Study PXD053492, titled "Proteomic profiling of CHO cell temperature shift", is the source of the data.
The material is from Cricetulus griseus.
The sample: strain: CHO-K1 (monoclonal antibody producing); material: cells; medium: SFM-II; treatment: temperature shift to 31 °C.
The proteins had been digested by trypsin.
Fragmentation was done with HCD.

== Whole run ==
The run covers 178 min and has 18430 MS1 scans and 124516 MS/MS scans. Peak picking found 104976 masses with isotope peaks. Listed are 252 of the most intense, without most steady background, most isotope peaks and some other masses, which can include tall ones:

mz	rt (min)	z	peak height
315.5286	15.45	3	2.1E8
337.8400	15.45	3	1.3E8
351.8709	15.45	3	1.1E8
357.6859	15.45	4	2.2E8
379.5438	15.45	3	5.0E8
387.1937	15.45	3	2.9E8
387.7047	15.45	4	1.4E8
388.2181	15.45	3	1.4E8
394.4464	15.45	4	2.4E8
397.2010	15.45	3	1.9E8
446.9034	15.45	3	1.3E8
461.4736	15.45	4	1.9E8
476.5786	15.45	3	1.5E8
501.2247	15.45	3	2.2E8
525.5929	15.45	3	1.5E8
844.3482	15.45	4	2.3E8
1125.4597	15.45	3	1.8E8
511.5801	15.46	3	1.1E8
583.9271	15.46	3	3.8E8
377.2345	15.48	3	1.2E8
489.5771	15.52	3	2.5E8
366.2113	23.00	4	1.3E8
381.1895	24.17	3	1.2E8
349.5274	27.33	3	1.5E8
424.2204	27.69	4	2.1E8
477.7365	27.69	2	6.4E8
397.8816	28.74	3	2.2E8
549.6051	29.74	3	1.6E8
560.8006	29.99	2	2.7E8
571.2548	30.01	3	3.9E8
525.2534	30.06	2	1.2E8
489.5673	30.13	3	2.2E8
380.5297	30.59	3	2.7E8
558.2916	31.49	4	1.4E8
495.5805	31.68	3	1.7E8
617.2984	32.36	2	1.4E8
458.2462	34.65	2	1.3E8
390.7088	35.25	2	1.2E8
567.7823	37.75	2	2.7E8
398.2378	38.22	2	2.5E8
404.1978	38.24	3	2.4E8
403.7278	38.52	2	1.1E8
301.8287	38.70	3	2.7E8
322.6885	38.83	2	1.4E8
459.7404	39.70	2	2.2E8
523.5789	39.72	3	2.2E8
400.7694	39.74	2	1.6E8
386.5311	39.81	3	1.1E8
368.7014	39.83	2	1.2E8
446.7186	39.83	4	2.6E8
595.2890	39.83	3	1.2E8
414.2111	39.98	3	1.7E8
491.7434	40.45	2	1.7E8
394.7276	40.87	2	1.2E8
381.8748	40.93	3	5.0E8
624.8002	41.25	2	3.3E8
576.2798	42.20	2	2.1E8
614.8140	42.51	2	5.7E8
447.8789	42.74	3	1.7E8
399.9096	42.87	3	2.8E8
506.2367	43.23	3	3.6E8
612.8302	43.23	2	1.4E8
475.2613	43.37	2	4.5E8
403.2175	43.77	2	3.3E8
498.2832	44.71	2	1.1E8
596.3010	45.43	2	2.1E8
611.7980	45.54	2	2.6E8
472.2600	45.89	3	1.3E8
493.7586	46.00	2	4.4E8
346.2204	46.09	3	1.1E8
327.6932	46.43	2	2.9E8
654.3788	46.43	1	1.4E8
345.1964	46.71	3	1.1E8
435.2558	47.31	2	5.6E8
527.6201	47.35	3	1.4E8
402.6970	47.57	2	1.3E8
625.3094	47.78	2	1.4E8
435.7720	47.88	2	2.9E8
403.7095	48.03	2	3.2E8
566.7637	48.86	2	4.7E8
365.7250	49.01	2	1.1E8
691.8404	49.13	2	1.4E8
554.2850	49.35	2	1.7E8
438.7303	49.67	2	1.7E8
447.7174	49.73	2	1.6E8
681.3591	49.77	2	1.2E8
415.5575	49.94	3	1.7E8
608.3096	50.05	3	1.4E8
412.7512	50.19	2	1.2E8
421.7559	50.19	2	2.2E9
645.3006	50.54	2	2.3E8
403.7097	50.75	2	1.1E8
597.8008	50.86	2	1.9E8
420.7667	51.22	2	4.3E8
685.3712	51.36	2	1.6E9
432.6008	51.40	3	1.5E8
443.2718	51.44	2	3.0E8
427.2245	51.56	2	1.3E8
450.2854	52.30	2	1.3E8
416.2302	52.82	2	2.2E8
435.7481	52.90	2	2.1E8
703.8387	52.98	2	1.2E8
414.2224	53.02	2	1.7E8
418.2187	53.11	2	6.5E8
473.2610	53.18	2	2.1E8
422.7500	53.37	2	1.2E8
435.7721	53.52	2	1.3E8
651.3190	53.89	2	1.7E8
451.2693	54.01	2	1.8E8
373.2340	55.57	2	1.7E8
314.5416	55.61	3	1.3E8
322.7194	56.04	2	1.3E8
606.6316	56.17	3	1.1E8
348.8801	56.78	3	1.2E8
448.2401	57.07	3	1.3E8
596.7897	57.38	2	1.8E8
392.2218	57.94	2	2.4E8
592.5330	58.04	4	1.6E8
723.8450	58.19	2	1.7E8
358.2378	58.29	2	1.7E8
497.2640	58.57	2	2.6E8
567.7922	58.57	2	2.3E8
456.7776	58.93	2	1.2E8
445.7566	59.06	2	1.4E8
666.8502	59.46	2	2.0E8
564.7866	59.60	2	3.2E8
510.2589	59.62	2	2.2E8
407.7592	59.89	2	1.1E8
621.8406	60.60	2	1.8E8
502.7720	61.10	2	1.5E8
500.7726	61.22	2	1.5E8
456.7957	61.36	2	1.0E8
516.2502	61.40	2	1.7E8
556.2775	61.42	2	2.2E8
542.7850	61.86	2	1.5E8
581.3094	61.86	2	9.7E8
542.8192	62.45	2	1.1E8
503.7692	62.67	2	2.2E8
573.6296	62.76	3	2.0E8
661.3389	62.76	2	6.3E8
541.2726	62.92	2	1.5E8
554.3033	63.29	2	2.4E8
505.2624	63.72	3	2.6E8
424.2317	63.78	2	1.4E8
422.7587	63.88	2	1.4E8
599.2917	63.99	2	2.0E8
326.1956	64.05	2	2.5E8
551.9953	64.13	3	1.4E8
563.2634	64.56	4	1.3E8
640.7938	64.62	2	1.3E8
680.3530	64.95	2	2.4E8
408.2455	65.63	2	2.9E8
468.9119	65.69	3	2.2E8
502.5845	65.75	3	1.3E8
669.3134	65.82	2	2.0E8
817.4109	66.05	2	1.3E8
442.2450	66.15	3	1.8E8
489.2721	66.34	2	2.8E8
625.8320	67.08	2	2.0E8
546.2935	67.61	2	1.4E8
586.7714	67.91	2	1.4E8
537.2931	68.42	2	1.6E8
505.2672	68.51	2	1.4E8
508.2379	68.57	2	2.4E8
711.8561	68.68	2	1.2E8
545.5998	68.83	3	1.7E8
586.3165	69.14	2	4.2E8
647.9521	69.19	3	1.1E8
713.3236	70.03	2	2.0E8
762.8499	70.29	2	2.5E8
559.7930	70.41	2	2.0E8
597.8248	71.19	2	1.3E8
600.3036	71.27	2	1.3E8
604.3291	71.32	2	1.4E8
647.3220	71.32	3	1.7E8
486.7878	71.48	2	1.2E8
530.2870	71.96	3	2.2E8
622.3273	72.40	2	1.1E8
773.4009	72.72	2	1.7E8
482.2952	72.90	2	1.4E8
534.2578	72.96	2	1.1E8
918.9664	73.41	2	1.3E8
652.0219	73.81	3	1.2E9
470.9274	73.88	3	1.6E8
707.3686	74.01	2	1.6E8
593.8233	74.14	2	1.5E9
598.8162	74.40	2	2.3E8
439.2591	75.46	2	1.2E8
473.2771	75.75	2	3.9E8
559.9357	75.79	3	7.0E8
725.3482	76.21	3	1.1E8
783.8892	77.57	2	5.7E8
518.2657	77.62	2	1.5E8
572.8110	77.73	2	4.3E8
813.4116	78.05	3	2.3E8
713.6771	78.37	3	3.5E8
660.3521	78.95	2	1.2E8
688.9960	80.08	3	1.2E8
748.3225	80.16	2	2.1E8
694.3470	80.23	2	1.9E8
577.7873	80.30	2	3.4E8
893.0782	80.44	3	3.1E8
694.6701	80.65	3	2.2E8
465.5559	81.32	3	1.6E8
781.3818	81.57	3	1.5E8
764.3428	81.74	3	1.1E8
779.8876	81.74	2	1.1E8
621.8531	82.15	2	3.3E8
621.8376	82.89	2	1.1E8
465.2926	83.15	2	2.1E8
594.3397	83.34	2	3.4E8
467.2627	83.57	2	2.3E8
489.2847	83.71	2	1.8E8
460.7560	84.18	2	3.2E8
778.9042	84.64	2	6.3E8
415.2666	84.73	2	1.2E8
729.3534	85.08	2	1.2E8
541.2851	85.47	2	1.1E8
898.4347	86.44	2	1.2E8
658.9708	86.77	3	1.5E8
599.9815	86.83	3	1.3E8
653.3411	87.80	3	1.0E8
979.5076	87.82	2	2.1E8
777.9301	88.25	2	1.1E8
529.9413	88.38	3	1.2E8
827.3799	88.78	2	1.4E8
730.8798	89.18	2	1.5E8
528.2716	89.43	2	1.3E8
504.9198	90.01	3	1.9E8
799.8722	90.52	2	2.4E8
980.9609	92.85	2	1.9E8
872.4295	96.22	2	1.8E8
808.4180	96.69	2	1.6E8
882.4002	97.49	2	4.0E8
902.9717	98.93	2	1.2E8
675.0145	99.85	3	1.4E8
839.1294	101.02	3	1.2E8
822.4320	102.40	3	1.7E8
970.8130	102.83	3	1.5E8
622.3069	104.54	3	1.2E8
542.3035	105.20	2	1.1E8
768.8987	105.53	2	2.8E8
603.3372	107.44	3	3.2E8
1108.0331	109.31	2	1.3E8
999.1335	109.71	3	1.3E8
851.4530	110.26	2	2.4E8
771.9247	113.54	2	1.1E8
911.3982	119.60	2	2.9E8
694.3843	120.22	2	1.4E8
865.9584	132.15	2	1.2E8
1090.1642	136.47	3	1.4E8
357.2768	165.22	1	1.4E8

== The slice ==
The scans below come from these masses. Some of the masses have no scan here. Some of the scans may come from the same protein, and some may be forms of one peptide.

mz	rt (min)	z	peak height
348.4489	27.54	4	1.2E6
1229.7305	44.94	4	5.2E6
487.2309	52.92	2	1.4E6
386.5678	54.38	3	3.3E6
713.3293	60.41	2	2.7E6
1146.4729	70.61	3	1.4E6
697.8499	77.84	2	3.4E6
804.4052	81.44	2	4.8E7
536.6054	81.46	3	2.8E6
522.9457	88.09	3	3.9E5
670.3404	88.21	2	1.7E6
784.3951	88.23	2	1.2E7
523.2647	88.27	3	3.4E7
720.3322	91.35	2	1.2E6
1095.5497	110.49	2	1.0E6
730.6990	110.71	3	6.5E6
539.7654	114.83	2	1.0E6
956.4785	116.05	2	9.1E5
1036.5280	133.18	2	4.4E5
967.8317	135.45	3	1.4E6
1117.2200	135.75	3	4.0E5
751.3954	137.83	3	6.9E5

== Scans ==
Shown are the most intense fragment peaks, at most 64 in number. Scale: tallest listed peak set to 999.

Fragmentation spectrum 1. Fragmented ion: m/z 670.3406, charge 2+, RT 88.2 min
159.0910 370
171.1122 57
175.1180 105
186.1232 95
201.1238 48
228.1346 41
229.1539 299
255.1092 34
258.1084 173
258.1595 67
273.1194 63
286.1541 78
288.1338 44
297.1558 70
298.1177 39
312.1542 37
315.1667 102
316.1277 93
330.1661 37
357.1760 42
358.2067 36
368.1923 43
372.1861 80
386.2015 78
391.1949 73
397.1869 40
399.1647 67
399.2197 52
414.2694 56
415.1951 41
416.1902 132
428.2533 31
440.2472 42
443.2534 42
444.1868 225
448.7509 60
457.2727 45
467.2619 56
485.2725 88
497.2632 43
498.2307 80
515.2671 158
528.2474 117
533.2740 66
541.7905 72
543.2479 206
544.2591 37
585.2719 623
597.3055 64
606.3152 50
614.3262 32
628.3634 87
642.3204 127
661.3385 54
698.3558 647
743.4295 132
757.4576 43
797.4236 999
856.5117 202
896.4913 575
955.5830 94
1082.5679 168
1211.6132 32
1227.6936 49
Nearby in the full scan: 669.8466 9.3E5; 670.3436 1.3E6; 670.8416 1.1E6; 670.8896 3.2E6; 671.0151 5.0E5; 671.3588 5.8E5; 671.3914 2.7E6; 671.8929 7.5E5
Explained peaks: y1 175.12, y3 391.19, y4 528.25, y5 585.27, y6 698.36, y7 797.42, y7++ 399.22, y8 896.49, y8++ 448.75, y9 1082.57, y9++ 541.79, y10 1211.61, y10++ 606.32, b3 258.11, b4 444.19, b5 543.25, b6 642.32, y2-H2O 286.15, y9-NH3++ 533.27, y10-H2O++ 597.31, a4 416.19, a6 614.33, parent-H2O++ 661.34, internal LG 171.11, internal EW-CO 288.13, internal EW-H2O 298.12, internal EW 316.13, internal EWV-H2O 397.19, internal EWV 415.20, immonium W 159.09
Match: GAEWVVLGHSER
Probability correct: 99%

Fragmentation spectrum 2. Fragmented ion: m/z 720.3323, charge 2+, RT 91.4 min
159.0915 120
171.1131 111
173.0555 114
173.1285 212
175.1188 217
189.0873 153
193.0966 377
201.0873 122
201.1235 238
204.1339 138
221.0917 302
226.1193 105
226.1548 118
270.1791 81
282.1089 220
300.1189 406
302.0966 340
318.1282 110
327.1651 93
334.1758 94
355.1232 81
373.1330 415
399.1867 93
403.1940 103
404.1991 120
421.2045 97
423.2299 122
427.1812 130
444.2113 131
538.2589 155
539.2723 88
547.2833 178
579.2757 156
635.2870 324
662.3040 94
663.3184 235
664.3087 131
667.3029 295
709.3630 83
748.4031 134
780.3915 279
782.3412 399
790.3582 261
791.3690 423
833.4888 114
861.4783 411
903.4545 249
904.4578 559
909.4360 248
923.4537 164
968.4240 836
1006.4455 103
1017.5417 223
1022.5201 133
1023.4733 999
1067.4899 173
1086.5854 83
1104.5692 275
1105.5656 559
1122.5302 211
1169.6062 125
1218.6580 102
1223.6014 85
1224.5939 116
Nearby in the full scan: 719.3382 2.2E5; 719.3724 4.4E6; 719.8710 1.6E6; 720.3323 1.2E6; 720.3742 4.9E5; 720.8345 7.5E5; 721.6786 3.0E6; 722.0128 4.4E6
Explained peaks: y1 175.12, y3 423.23, y4 538.26, y5 667.30, y6 780.39, y7 909.44, y8 1023.47, y9 1122.53, y10 1223.60, b3 318.13, y8-NH3 1006.45, b3-H2O 300.12, b4-H2O 399.19, a2 189.09, internal TVNE 444.21
Match: DTTVNEIEDTFR
Probability correct: 99%
Probable second peptide in the scan: AVVFVVDSATFQR, 2+, precursor 719.89. Ions: b2 171.11, b3 270.18, y6 709.36, y8 923.45, y9 1022.52

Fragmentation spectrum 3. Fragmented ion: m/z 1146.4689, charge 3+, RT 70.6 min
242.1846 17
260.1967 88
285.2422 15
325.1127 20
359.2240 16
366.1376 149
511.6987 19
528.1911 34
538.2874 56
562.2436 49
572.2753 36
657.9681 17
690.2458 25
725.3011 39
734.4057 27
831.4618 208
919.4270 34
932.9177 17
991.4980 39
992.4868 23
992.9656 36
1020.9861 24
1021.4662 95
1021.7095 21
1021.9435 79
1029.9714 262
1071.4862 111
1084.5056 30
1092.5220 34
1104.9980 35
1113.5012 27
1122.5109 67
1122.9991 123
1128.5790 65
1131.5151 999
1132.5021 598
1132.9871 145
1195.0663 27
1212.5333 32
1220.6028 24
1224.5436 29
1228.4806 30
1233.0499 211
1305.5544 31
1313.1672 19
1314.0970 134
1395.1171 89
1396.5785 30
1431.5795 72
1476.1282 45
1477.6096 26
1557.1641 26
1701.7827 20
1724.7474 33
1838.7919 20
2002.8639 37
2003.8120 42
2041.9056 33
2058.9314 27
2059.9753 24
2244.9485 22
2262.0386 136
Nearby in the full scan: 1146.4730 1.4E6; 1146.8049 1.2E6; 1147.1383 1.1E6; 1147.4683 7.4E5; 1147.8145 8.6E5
Explained peaks: none made
Match: no confident match

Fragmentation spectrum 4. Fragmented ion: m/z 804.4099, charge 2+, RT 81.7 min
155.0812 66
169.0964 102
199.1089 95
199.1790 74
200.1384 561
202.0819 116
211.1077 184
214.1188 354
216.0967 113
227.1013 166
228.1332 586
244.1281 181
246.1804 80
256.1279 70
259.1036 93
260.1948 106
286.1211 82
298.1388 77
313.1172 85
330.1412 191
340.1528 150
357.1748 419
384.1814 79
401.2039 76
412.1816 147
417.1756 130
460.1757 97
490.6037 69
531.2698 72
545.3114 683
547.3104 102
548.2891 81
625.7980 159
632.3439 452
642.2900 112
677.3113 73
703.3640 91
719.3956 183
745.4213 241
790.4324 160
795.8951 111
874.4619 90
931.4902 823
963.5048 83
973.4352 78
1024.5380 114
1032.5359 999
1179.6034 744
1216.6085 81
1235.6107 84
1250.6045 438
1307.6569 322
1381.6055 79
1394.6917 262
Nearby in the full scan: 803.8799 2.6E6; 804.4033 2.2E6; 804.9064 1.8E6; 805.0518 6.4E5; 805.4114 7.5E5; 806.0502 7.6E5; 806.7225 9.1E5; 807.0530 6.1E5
Explained peaks: y2 260.19, y5 545.31, y6 632.34, y7 745.42, y8 874.46, y9 931.49, y10 1032.54, y11 1179.60, y13 1307.66, y14 1394.69, b2 214.12, b5-NH3 412.18, parent-NH3++ 795.90, internal PG 155.08, internal NS 202.08, internal SGA 216.10, internal NSG 259.10, internal PGM 286.12, internal NSGA 330.14, internal TGEI 401.20
Match: VNSGAFTGEISPGMIK
Probability correct: 99%

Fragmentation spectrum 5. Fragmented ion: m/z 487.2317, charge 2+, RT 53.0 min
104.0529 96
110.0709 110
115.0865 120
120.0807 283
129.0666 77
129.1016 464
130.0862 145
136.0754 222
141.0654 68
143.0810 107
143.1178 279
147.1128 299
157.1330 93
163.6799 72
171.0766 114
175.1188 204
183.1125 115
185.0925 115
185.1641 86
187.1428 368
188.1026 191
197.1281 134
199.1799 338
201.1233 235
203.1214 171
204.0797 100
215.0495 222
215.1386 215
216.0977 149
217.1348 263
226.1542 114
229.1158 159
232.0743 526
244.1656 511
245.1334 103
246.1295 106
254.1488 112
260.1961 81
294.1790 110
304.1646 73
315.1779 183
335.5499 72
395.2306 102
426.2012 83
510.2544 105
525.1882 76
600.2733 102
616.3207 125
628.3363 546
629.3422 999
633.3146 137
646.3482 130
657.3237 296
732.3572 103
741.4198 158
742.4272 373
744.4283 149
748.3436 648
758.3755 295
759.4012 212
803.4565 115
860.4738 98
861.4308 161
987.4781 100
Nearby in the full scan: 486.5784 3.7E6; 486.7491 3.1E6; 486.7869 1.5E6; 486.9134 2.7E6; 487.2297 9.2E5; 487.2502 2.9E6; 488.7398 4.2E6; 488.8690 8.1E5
Explained peaks: y1 147.11, y2 294.18, y3 395.23, y4 510.25, y5 657.32, y6 758.38, b2 216.10, y1-H2O 129.10, y1-NH3 130.09, a2 188.10, immonium F 120.08
Match: NTTFDTFK
Probability correct: 99%

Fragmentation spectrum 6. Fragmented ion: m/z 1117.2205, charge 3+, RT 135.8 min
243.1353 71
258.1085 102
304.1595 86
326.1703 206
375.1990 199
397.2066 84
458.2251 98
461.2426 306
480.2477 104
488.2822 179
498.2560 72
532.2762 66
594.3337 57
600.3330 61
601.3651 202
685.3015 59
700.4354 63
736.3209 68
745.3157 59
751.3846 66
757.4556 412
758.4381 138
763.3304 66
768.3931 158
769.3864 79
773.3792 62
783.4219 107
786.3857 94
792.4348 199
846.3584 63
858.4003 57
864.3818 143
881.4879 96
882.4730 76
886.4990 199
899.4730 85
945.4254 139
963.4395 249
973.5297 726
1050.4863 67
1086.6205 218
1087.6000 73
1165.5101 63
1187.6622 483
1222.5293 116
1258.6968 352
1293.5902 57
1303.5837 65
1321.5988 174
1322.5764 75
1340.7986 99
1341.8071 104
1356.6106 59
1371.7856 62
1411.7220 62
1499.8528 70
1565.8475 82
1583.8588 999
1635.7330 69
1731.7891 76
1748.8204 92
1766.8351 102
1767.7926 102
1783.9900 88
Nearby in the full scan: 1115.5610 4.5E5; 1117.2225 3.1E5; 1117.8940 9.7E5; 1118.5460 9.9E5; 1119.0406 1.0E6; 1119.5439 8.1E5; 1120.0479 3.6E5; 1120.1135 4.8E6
Explained peaks: y2 304.16, y3 375.20, y4 488.28, y5 601.37, y6 700.44, y7 757.46, y8 886.50, y9 973.53, y10 1086.62, y11 1187.66, y11++ 594.33, y12 1258.70, y13 1371.79, y15 1583.86, y15++ 792.43, y17 1783.99, b4 458.23, b6 736.32, b7 864.38, b8 963.44, b9 1050.49, b10 1165.51, b11 1222.53, b12 1321.60, b17 1766.84, y15-H2O 1565.85, y15-H2O++ 783.42, b7-H2O 846.36, b8-H2O 945.43, b12-H2O 1303.58, b16-H2O 1635.73, b17-H2O 1748.82, a12 1293.59, internal LE 243.14, internal EQ 258.11, internal LPD 326.17, internal PDLA 397.21, internal PDLAT 498.26
Match: SLEQYDQVSDGVSGTSLPDLATLSEGVLLAER
Probability correct: 99%

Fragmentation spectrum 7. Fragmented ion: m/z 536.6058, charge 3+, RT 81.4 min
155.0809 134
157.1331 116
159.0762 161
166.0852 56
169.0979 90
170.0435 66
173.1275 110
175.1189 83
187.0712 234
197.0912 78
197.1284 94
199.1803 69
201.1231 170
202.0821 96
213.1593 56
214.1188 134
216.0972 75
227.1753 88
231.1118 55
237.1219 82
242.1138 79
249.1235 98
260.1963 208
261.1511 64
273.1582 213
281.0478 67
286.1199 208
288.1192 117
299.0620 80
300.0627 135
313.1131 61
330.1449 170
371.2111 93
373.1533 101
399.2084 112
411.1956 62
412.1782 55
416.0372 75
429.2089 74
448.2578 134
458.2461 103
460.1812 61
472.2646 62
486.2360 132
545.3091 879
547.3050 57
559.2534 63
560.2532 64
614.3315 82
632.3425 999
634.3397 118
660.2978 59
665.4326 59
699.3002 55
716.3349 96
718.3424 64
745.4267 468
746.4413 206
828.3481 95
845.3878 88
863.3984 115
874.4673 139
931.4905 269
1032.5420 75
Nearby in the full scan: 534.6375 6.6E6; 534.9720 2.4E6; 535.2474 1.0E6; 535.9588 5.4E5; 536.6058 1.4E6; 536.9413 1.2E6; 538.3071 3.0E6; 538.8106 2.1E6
The same neutral mass as scan 4, in a different charge state and at about the same time. The peaks in common include scan 4's b2, y2, y5, y6, y7, y8, y9 and y10.
Explained peaks: y2 260.20, y4 448.26, y5 545.31, y5++ 273.16, y6 632.34, y7 745.43, y8 874.47, y9 931.49, y10 1032.54, b2 214.12, b5 429.21, y6-H2O 614.33, b2-NH3 197.09, b5-H2O 411.20, b5-NH3 412.18, b6-NH3 559.25, b7-NH3 660.30, b8-H2O 716.33, internal PG 155.08, internal TG 159.08, internal IS-CO 173.13, internal GE 187.07, internal IS 201.12, internal NS 202.08, internal SGA 216.10, internal FT-H2O 231.11, internal SPG 242.11, internal FT 249.12, internal PGM 286.12, internal TGE 288.12, internal SPGM 373.15, internal PGMI 399.21
Match: VNSGAFTGEISPGMIK
Probability correct: 99%

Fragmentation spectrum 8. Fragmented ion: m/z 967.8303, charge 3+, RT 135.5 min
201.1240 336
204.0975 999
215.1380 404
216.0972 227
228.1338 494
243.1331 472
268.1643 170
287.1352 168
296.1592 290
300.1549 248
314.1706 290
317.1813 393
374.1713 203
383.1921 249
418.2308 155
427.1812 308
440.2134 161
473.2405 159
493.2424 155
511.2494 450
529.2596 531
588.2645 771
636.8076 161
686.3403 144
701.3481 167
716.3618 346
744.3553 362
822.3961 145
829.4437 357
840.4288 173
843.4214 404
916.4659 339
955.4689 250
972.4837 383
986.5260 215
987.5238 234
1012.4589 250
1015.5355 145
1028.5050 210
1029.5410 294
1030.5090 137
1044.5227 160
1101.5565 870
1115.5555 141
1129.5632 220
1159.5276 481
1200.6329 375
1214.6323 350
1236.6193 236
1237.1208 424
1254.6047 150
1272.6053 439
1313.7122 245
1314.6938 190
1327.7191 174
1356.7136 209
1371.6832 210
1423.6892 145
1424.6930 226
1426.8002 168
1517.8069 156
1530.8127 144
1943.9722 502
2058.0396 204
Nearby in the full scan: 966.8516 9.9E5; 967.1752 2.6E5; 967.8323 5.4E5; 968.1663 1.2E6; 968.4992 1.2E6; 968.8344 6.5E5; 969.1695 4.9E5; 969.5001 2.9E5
Explained peaks: y2 204.10, y3 317.18, y15 1530.81, b2 243.13, b3 314.17, b5 529.26, b10 1012.46, b11 1159.53, b12 1272.61, b13 1371.68, b22++ 1129.56, b24++ 1236.62, y3-NH3 300.15, y12-H2O 1327.72, b3-H2O 296.16, b4-H2O 383.19, b5-H2O 511.25, b8-H2O 822.40, b12-H2O 1254.60, a2 215.14, internal GAS 216.10, internal ASQ 287.14, internal PEF 374.17, internal PDVD 427.18, internal QPDV 440.21, internal PEFV 473.24, internal PEFVD 588.26, internal PEFVDI 701.35, b24++ M+1 1237.12
Match: ELASQPDVDGFLVGGASLKPEFVDIINA
Probability correct: 90%

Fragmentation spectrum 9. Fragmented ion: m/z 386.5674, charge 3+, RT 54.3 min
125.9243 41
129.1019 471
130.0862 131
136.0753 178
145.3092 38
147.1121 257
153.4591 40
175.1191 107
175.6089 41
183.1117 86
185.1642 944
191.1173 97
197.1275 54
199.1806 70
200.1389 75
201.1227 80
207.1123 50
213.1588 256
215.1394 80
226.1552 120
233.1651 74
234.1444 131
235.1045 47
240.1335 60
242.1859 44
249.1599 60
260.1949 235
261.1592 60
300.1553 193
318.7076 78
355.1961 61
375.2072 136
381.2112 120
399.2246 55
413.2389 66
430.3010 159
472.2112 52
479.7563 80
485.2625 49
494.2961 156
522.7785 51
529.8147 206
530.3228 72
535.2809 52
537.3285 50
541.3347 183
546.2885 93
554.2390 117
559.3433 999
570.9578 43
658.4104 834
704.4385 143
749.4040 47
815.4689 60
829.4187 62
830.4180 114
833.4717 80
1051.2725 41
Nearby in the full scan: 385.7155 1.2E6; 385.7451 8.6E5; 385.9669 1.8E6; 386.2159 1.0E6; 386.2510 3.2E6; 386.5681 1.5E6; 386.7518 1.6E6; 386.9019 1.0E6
Explained peaks: y1 147.11, y2 234.14, y3 381.21, y4 494.30, y6 704.44, y7 833.47, y9++ 529.81, b2 197.13, y1-H2O 129.10, y1-NH3 130.09, y7-H2O 815.47
Match: VPKEPIIFSK
Probability correct: 99%

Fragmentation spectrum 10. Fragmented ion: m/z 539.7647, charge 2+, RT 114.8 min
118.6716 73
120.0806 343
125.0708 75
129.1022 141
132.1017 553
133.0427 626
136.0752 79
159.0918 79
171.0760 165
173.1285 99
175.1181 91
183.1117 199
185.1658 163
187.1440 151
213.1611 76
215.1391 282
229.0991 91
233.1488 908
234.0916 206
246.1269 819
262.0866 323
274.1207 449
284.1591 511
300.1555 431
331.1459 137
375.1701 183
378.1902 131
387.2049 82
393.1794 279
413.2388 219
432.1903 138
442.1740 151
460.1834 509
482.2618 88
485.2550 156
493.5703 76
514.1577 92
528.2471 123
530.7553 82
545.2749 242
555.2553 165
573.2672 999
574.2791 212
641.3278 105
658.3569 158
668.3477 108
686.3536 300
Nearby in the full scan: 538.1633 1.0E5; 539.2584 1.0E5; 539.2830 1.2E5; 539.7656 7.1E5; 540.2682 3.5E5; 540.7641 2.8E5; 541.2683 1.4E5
Explained peaks: y1 132.10, y2 233.15, y3 393.18, b2 274.12, b3 331.15, b4 460.18, b5 573.27, b6 686.35, y2-H2O 215.14, y3-H2O 375.17, b4-H2O 442.17, b5-H2O 555.26, b6-H2O 668.35, a1 133.04, a2 246.13, a4 432.19, a5 545.27, a6 658.36, parent-H2O++ 530.76, internal C(cam)T-CO 234.09, internal C(cam)T 262.09, internal LGE 300.16, internal LIC(cam) 387.20, internal LGEL 413.24
Match: C(cam)LGELIC(cam)TL
Probability correct: 99%

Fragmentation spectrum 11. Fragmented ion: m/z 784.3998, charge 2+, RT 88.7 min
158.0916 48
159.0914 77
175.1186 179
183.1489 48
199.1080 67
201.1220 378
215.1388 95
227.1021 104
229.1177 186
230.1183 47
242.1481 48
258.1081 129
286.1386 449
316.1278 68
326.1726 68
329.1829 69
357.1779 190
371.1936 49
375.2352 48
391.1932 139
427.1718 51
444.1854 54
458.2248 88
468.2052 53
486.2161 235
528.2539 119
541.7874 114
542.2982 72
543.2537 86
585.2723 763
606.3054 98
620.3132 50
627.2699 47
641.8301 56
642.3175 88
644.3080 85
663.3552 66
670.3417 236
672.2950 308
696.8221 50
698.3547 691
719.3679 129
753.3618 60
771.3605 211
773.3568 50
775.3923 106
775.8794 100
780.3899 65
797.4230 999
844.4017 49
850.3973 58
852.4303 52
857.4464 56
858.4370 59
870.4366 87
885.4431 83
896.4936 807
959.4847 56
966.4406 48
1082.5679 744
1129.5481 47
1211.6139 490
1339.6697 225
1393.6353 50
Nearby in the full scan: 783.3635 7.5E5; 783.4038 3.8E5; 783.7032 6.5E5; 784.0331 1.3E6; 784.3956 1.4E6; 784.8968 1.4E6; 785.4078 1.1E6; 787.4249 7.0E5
Relative to scan 1, the neutral mass is about 228.12 Da heavier. The two peak together, so the shorter may have broken off the longer in the ion source. Shared peaks include scan 1's y5, y6, y7, y8, y9, y9++, y10 and y10++. Moved by the same mass: scan 1's b3 to 486.22 (b5 here), b4 to 672.30 (b6 here), b5 to 771.36 (b7 here), b6 to 870.44 (b8 here).
Explained peaks: y1 175.12, y3 391.19, y4 528.25, y5 585.27, y6 698.35, y7 797.42, y8 896.49, y9 1082.57, y9++ 541.79, y10 1211.61, y10++ 606.31, y11++ 641.83, y12 1339.67, y12++ 670.34, b2 229.12, b3 286.14, b4 357.18, b5 486.22, b6 672.30, b7 771.36, b8 870.44, y1-NH3 158.09, y7-NH3 780.39, b5-H2O 468.21, b7-H2O 753.36, b8-H2O 852.43, a2 201.12, a4 329.18, a5 458.22, parent-H2O++ 775.39, parent-NH3++ 775.88, internal LGA 242.15, internal GAE 258.11, internal EW 316.13, internal LGAE 371.19, internal GAEW 444.19, immonium W 159.09, b2 M+1 230.12
Match: DLGAEWVVLGHSER
Probability correct: 90%

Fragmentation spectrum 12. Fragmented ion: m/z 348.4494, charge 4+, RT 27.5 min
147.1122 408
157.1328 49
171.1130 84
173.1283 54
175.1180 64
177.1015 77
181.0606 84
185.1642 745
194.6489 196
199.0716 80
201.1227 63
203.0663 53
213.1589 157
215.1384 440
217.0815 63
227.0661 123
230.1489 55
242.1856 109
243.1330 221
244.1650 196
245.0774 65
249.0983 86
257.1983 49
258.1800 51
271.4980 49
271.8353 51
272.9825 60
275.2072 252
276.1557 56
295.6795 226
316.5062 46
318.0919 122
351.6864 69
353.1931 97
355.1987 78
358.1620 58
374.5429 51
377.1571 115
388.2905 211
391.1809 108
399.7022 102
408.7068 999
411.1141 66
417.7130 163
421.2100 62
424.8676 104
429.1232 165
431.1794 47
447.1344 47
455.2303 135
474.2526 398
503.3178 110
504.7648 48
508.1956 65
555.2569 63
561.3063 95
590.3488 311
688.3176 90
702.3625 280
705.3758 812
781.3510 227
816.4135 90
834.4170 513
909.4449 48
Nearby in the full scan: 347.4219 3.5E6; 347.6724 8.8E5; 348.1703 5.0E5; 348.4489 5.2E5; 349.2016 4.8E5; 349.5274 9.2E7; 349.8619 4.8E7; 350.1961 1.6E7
Explained peaks: y1 175.12, y4 555.26, y6 781.35, y6++ 391.18, y7 909.44, y7++ 455.23, y8++ 504.76, y9++ 561.31, y9+++ 374.54, b2 171.11, a3 242.19
Match: VAVLVKPEHENR
Probability correct: 90%

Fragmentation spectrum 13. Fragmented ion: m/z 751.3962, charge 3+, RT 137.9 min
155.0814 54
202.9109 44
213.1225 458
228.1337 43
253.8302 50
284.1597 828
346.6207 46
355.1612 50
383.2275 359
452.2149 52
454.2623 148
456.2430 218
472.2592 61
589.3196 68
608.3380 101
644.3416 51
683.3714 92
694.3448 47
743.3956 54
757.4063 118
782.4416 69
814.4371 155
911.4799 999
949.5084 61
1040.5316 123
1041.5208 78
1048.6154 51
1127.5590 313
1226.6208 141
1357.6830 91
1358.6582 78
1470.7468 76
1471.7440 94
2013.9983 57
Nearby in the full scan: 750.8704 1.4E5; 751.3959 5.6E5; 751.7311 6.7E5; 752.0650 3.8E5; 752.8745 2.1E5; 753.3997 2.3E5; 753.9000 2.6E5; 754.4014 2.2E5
Explained peaks: y5 589.32, y7 757.41, y8 814.44, y9 911.48, y9++ 456.24, y10 1040.53, y11 1127.56, y12 1226.62, y14 1470.75, b2 213.12, b3 284.16, b4 383.23, b5 454.26, b8 683.37, b9 782.44, b7-H2O 608.34, internal PG 155.08, internal AGV 228.13, internal GPAE 355.16, internal PGPAE 452.21, y14 M+1 1471.74
Match: (ac)-AVAVATAGVLMVSEPGPAEELAK
Probability correct: 99%

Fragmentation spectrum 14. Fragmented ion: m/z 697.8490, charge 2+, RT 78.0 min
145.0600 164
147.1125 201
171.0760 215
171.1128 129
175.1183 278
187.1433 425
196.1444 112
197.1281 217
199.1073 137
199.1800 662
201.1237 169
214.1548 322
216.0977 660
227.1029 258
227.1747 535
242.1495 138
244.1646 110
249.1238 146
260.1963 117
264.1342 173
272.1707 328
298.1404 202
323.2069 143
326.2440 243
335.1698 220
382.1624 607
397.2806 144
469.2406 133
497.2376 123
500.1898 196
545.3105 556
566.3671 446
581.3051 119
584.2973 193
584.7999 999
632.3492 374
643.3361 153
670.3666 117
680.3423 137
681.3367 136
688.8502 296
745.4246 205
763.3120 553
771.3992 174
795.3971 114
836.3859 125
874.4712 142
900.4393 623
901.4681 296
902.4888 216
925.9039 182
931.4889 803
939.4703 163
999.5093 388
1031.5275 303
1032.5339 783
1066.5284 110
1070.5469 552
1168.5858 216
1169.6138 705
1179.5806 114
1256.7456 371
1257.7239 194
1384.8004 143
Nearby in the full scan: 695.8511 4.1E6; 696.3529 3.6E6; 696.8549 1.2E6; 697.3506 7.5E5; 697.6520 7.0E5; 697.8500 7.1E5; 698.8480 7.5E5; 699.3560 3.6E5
Relative to scan 7, this peptide measures about 213.11 Da lighter. Shared peaks include scan 7's y2, y5, y6, y7, y8, y9 and y10. Shifted by that mass: scan 7's b5 to 216.10 (b3 here).
Explained peaks: y1 147.11, y2 260.20, y5 545.31, y6 632.35, y7 745.42, y8 874.47, y9 931.49, y10 1032.53, b2 145.06, b3 216.10, y11-H2O++ 581.31, parent-H2O++ 688.85
Match: SGAFTGEISPGMIK
Probability correct: 99%

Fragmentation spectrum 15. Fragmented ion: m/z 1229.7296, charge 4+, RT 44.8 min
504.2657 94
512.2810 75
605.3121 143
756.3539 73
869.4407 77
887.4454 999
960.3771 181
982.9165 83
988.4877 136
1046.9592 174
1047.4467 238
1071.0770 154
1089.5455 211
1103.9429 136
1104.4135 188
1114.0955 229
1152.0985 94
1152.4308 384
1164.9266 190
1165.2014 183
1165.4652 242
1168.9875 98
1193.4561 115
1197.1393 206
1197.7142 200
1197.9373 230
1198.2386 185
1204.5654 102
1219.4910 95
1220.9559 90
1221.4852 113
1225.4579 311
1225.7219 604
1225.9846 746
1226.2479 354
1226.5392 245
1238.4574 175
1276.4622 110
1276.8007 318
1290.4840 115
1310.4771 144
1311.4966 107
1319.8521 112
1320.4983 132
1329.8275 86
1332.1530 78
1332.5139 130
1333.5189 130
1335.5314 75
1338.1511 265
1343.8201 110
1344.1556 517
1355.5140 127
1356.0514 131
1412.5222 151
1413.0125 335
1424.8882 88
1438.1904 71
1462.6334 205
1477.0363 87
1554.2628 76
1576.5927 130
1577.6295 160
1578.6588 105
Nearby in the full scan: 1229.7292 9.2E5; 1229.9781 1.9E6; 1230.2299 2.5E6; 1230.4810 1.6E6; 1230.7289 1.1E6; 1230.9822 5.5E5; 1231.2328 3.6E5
Explained peaks: none made
Match: not identified

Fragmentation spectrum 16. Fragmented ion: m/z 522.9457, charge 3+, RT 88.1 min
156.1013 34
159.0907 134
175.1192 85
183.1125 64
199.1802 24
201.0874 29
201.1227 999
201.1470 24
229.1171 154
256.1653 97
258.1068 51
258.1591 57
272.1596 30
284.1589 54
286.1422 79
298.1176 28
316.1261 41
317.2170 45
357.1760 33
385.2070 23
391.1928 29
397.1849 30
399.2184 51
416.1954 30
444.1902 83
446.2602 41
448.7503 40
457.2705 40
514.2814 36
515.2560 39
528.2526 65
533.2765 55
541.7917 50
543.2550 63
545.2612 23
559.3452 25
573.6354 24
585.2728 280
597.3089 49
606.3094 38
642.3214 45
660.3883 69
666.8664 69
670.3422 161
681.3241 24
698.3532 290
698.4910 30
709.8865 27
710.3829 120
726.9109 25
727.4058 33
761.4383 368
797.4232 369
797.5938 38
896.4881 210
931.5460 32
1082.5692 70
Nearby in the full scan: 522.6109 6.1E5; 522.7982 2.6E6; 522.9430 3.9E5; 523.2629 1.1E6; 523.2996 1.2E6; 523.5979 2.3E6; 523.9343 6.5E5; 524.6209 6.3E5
Explained peaks: y1 175.12, y3 391.19, y4 528.25, y5 585.27, y6 698.35, y7 797.42, y7++ 399.22, y8 896.49, y8++ 448.75, y9 1082.57, y9++ 541.79, b2 229.12, b3 286.14, b4 357.18, y6-NH3 681.32, y9-NH3++ 533.28, a2 201.12, immonium W 159.09
Match: DLGAKWVVLGHSER
Probability correct: 90%

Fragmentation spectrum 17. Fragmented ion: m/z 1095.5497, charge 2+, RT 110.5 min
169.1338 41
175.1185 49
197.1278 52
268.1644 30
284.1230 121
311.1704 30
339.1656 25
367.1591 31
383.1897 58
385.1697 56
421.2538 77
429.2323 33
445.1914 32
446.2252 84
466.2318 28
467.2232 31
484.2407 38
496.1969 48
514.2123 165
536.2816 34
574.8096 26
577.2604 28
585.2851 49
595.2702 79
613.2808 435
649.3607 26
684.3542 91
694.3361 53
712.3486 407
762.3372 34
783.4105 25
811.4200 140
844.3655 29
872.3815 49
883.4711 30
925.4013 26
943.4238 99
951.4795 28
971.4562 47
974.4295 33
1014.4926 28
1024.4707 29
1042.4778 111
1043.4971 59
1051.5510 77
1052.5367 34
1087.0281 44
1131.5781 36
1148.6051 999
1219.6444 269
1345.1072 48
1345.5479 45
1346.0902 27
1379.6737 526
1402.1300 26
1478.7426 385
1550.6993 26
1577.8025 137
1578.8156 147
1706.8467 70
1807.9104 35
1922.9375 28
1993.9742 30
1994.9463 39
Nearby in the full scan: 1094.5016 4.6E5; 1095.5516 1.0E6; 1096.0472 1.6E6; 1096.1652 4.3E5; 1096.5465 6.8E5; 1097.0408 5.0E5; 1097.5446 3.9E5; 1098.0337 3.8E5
Explained peaks: y1 175.12, y3 421.25, y4 536.28, y5 649.36, y7 883.47, y9 1051.55, y10 1148.61, y10++ 574.81, y11 1219.64, y12 1379.67, y13 1478.74, y14 1577.80, y15 1706.85, y16 1807.91, y17 1922.94, y18 1993.97, b2 197.13, b3 268.16, b4 383.19, b5 484.24, b6 613.28, b7 712.35, b8 811.42, b9 971.46, b10 1042.48, y10-NH3 1131.58, b5-H2O 466.23, b6-H2O 595.27, b7-H2O 694.34, b10-H2O 1024.47, a2 169.13, a6 585.29, a7 684.35, a10 1014.49, parent-NH3++ 1087.03, internal PAD 284.12, internal PADT 385.17, internal TEVV 429.23, internal DTEV 445.19, internal PADTE 514.21, y14 M+1 1578.82
Match: VPADTEVVC(cam)APPAAYIDFVR
Probability correct: 99%

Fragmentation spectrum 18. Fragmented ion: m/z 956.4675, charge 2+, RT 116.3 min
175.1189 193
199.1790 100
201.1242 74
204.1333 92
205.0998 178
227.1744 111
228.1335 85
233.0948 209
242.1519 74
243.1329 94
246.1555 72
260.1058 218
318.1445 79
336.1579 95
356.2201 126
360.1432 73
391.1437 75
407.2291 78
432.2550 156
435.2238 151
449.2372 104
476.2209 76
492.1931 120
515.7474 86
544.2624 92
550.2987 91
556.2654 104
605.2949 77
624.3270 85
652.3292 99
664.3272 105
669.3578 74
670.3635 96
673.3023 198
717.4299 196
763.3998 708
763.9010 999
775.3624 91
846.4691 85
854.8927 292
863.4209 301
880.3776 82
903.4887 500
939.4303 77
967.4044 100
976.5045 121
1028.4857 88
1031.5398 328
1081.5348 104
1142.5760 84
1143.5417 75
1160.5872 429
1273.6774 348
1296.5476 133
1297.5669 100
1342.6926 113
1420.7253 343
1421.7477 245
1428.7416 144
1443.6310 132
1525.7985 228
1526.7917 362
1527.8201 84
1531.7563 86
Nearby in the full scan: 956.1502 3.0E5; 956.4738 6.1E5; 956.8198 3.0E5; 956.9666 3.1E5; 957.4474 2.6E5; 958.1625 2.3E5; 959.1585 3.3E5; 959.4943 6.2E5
Explained peaks: y1 175.12, y2 246.16, y4 432.26, y7 717.43, y8 846.47, y9 903.49, y10 1031.54, y11 1160.59, y12 1273.68, y13 1420.73, b2 233.09, b4 492.19, b11 1296.55, y11-H2O 1142.58, y11-NH3 1143.54, y14-NH3 1531.76, a2 205.10, internal MMQ 391.14
Match: TMMQFLEQGETALSVAR
Probability correct: 99%
Probable second peptide in the scan: IQENALPMMLAEPPQNLIAQSQSGTGK, 3+, precursor 956.15. Ions: y2 204.13, y5 449.24, y7 664.33, b6 669.36, y9 863.42, y10 976.50, b9 1028.49, y14 1428.74, y15 1525.80

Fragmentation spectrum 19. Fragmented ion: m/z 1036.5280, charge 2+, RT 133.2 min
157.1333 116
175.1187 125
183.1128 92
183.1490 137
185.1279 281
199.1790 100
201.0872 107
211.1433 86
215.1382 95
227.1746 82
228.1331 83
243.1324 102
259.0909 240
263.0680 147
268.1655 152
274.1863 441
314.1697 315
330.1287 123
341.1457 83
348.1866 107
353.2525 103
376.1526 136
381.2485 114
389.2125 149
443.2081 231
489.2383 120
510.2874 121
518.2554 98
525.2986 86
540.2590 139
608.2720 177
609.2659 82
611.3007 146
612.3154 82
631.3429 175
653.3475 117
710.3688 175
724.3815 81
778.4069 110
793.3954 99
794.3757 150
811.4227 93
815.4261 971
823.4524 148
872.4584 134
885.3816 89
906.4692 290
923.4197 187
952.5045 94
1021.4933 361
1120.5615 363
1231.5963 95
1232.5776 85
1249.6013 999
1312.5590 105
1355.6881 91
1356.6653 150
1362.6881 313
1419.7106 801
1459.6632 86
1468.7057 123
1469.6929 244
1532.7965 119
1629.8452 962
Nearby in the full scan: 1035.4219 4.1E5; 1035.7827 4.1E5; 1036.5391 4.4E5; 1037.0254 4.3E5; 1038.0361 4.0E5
Explained peaks: y1 175.12, y2 274.19, y3 389.21, y4 518.26, y5 631.34, y6 778.41, y7 906.47, y8 1021.49, y9 1120.56, y10 1249.60, y11 1362.69, y12 1419.71, y13 1532.80, y14 1629.85, y14++ 815.43, b2 185.13, b3 314.17, b4 443.21, b5 540.26, b6 653.35, b7 710.37, b8 823.45, b9 952.50, y10-H2O 1231.60, y10-NH3 1232.58, a2 157.13, internal PL-CO 183.15, internal AE 201.09, internal PL 211.14, internal IE-CO 215.14, internal IE 243.13, internal EE 259.09, internal PLG 268.17, internal AEE 330.13, internal PLGI 381.25, internal PLGIE 510.29
Match: LAEEPLGIEVDQFLEDVR
Probability correct: 99%

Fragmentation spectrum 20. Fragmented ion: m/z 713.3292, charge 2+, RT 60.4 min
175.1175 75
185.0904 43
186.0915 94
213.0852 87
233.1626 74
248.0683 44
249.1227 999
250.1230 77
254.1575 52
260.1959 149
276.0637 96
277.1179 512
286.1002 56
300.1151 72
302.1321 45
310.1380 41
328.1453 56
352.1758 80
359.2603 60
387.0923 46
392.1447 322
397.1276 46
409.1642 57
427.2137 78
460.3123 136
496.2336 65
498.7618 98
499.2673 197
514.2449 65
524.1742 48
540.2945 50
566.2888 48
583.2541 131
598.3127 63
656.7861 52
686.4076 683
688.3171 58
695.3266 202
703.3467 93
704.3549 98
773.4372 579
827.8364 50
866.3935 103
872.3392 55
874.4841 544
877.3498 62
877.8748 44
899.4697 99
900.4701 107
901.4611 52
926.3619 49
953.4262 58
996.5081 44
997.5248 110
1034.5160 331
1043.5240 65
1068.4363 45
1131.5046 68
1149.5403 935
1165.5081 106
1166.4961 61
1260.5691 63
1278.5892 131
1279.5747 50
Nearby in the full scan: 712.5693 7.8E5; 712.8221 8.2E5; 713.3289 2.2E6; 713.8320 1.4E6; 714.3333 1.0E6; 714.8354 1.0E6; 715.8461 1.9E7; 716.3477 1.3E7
Explained peaks: y2 260.20, y3 359.26, y4 460.31, y6 686.41, y7 773.44, y8 874.48, y9 1034.52, y10 1149.54, y11 1278.59, b2 277.12, b3 392.14, y11-H2O 1260.57, a2 249.12, internal SP 185.09, internal DC(cam)-CO 248.07, internal DC(cam) 276.06
Match: FEDC(cam)TSPETVIK
Probability correct: 99%

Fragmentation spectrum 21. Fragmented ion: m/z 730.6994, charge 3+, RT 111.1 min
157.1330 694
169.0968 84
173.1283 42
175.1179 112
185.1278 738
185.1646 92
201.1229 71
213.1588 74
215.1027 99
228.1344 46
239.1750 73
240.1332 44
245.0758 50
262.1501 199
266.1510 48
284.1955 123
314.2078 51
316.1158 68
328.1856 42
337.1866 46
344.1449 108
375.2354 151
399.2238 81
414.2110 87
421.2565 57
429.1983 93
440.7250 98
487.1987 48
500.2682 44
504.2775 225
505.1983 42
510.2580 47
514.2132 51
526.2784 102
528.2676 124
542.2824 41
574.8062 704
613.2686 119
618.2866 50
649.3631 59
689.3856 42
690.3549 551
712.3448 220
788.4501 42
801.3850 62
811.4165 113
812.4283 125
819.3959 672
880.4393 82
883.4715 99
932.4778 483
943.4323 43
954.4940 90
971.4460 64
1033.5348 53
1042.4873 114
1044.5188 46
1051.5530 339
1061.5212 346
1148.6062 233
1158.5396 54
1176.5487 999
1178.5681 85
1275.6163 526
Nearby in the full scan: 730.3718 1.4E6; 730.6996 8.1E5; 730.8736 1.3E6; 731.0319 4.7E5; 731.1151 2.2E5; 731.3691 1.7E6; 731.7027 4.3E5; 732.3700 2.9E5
The same neutral mass as scan 17, in a different charge state. Shared peaks include that scan's b10, y1, y3, y5, y7, y9, y10 and y10++.
Explained peaks: y1 175.12, y3 421.26, y5 649.36, y6 812.43, y7 883.47, y8 954.49, y9 1051.55, y9++ 526.28, y10 1148.61, y10++ 574.81, b7 712.34, b8 811.42, b9 971.45, b10 1042.49, y9-H2O 1033.53, internal PAA 240.13, internal APP 266.15, internal EVV 328.19, internal APPA 337.19, internal PADTE 514.21
Match: VPADTEVVC(cam)APPAAYIDFVR
Probability correct: 99%
Probable second peptide in the scan: ALVDELEWEISR, 2+, precursor 730.37. Ions: b2 185.13, y2 262.15, b3 284.20, y3 375.24, b4 399.22, y4 504.28, b5 528.27, y5 690.35, y6 819.40, y7 932.48, y8 1061.52, y9 1176.55, y10 1275.62

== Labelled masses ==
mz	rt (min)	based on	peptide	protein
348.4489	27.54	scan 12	VAVLVKPEHENR	Inppl1
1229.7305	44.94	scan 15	unassigned	-
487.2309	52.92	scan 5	NTTFDTFK	ATP-dependent RNA helicase DHX8 (A0A8C2MST9)
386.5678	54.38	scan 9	VPKEPIIFSK	Oxaloacetate tautomerase FAHD2A, mitochondrial (G3H030)
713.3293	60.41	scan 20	FEDC(cam)TSPETVIK	ATP-dependent RNA helicase DHX8 (A0A8C2MST9)
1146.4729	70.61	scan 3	unassigned	-
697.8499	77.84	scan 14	SGAFTGEISPGMIK	Triosephosphate isomerase (A0A8C2N272)
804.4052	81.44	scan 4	VNSGAFTGEISPGMIK	Triosephosphate isomerase (A0A8C2N272)
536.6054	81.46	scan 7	VNSGAFTGEISPGMIK	Triosephosphate isomerase (A0A8C2N272)
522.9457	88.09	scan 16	DLGAKWVVLGHSER	a variant or close relative of Triosephosphate isomerase (A0A8C2N272)
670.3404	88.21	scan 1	GAEWVVLGHSER	Triosephosphate isomerase (A0A8C2N272)
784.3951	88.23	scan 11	DLGAEWVVLGHSER	Triosephosphate isomerase (A0A8C2N272)
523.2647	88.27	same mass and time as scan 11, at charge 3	DLGAEWVVLGHSER	Triosephosphate isomerase (A0A8C2N272)
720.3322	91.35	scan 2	DTTVNEIEDTFR	Atp6v1f
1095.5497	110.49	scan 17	VPADTEVVC(cam)APPAAYIDFVR	Triosephosphate isomerase (A0A8C2N272)
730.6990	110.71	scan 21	VPADTEVVC(cam)APPAAYIDFVR	Triosephosphate isomerase (A0A8C2N272)
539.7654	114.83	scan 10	C(cam)LGELIC(cam)TL	Triosephosphate isomerase (A0A8C2N272)
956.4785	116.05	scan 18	TMMQFLEQGETALSVAR	Oxaloacetate tautomerase FAHD2A, mitochondrial (G3H030)
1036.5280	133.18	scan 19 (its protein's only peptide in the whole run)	LAEEPLGIEVDQFLEDVR	Ribosome biogenesis protein NOP53 (A0A8C2MJ92) (rests on one peptide)
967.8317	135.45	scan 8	ELASQPDVDGFLVGGASLKPEFVDIINA	Triosephosphate isomerase (A0A8C2N272)
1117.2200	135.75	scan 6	SLEQYDQVSDGVSGTSLPDLATLSEGVLLAER	Eps15l1
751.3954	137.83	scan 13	(ac)-AVAVATAGVLMVSEPGPAEELAK	ATP-dependent RNA helicase DHX8 (A0A8C2MST9)

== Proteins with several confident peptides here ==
- Scans 1, 4, 7, 8, 10, 11, 14, 16, 17 and 21: 8 peptides of Triosephosphate isomerase (A0A8C2N272) or of its close relatives.
- Scans 5, 13 and 20: 3 peptides of ATP-dependent RNA helicase DHX8 (A0A8C2MST9). These scans cover residues 2-24, 60-67 and 660-671 of its 1232 residues.
- Scans 9 and 18: 2 peptides of Oxaloacetate tautomerase FAHD2A, mitochondrial (I79_003478, G3H030). These scans cover residues 39-55 and 100-109 of its 288 residues.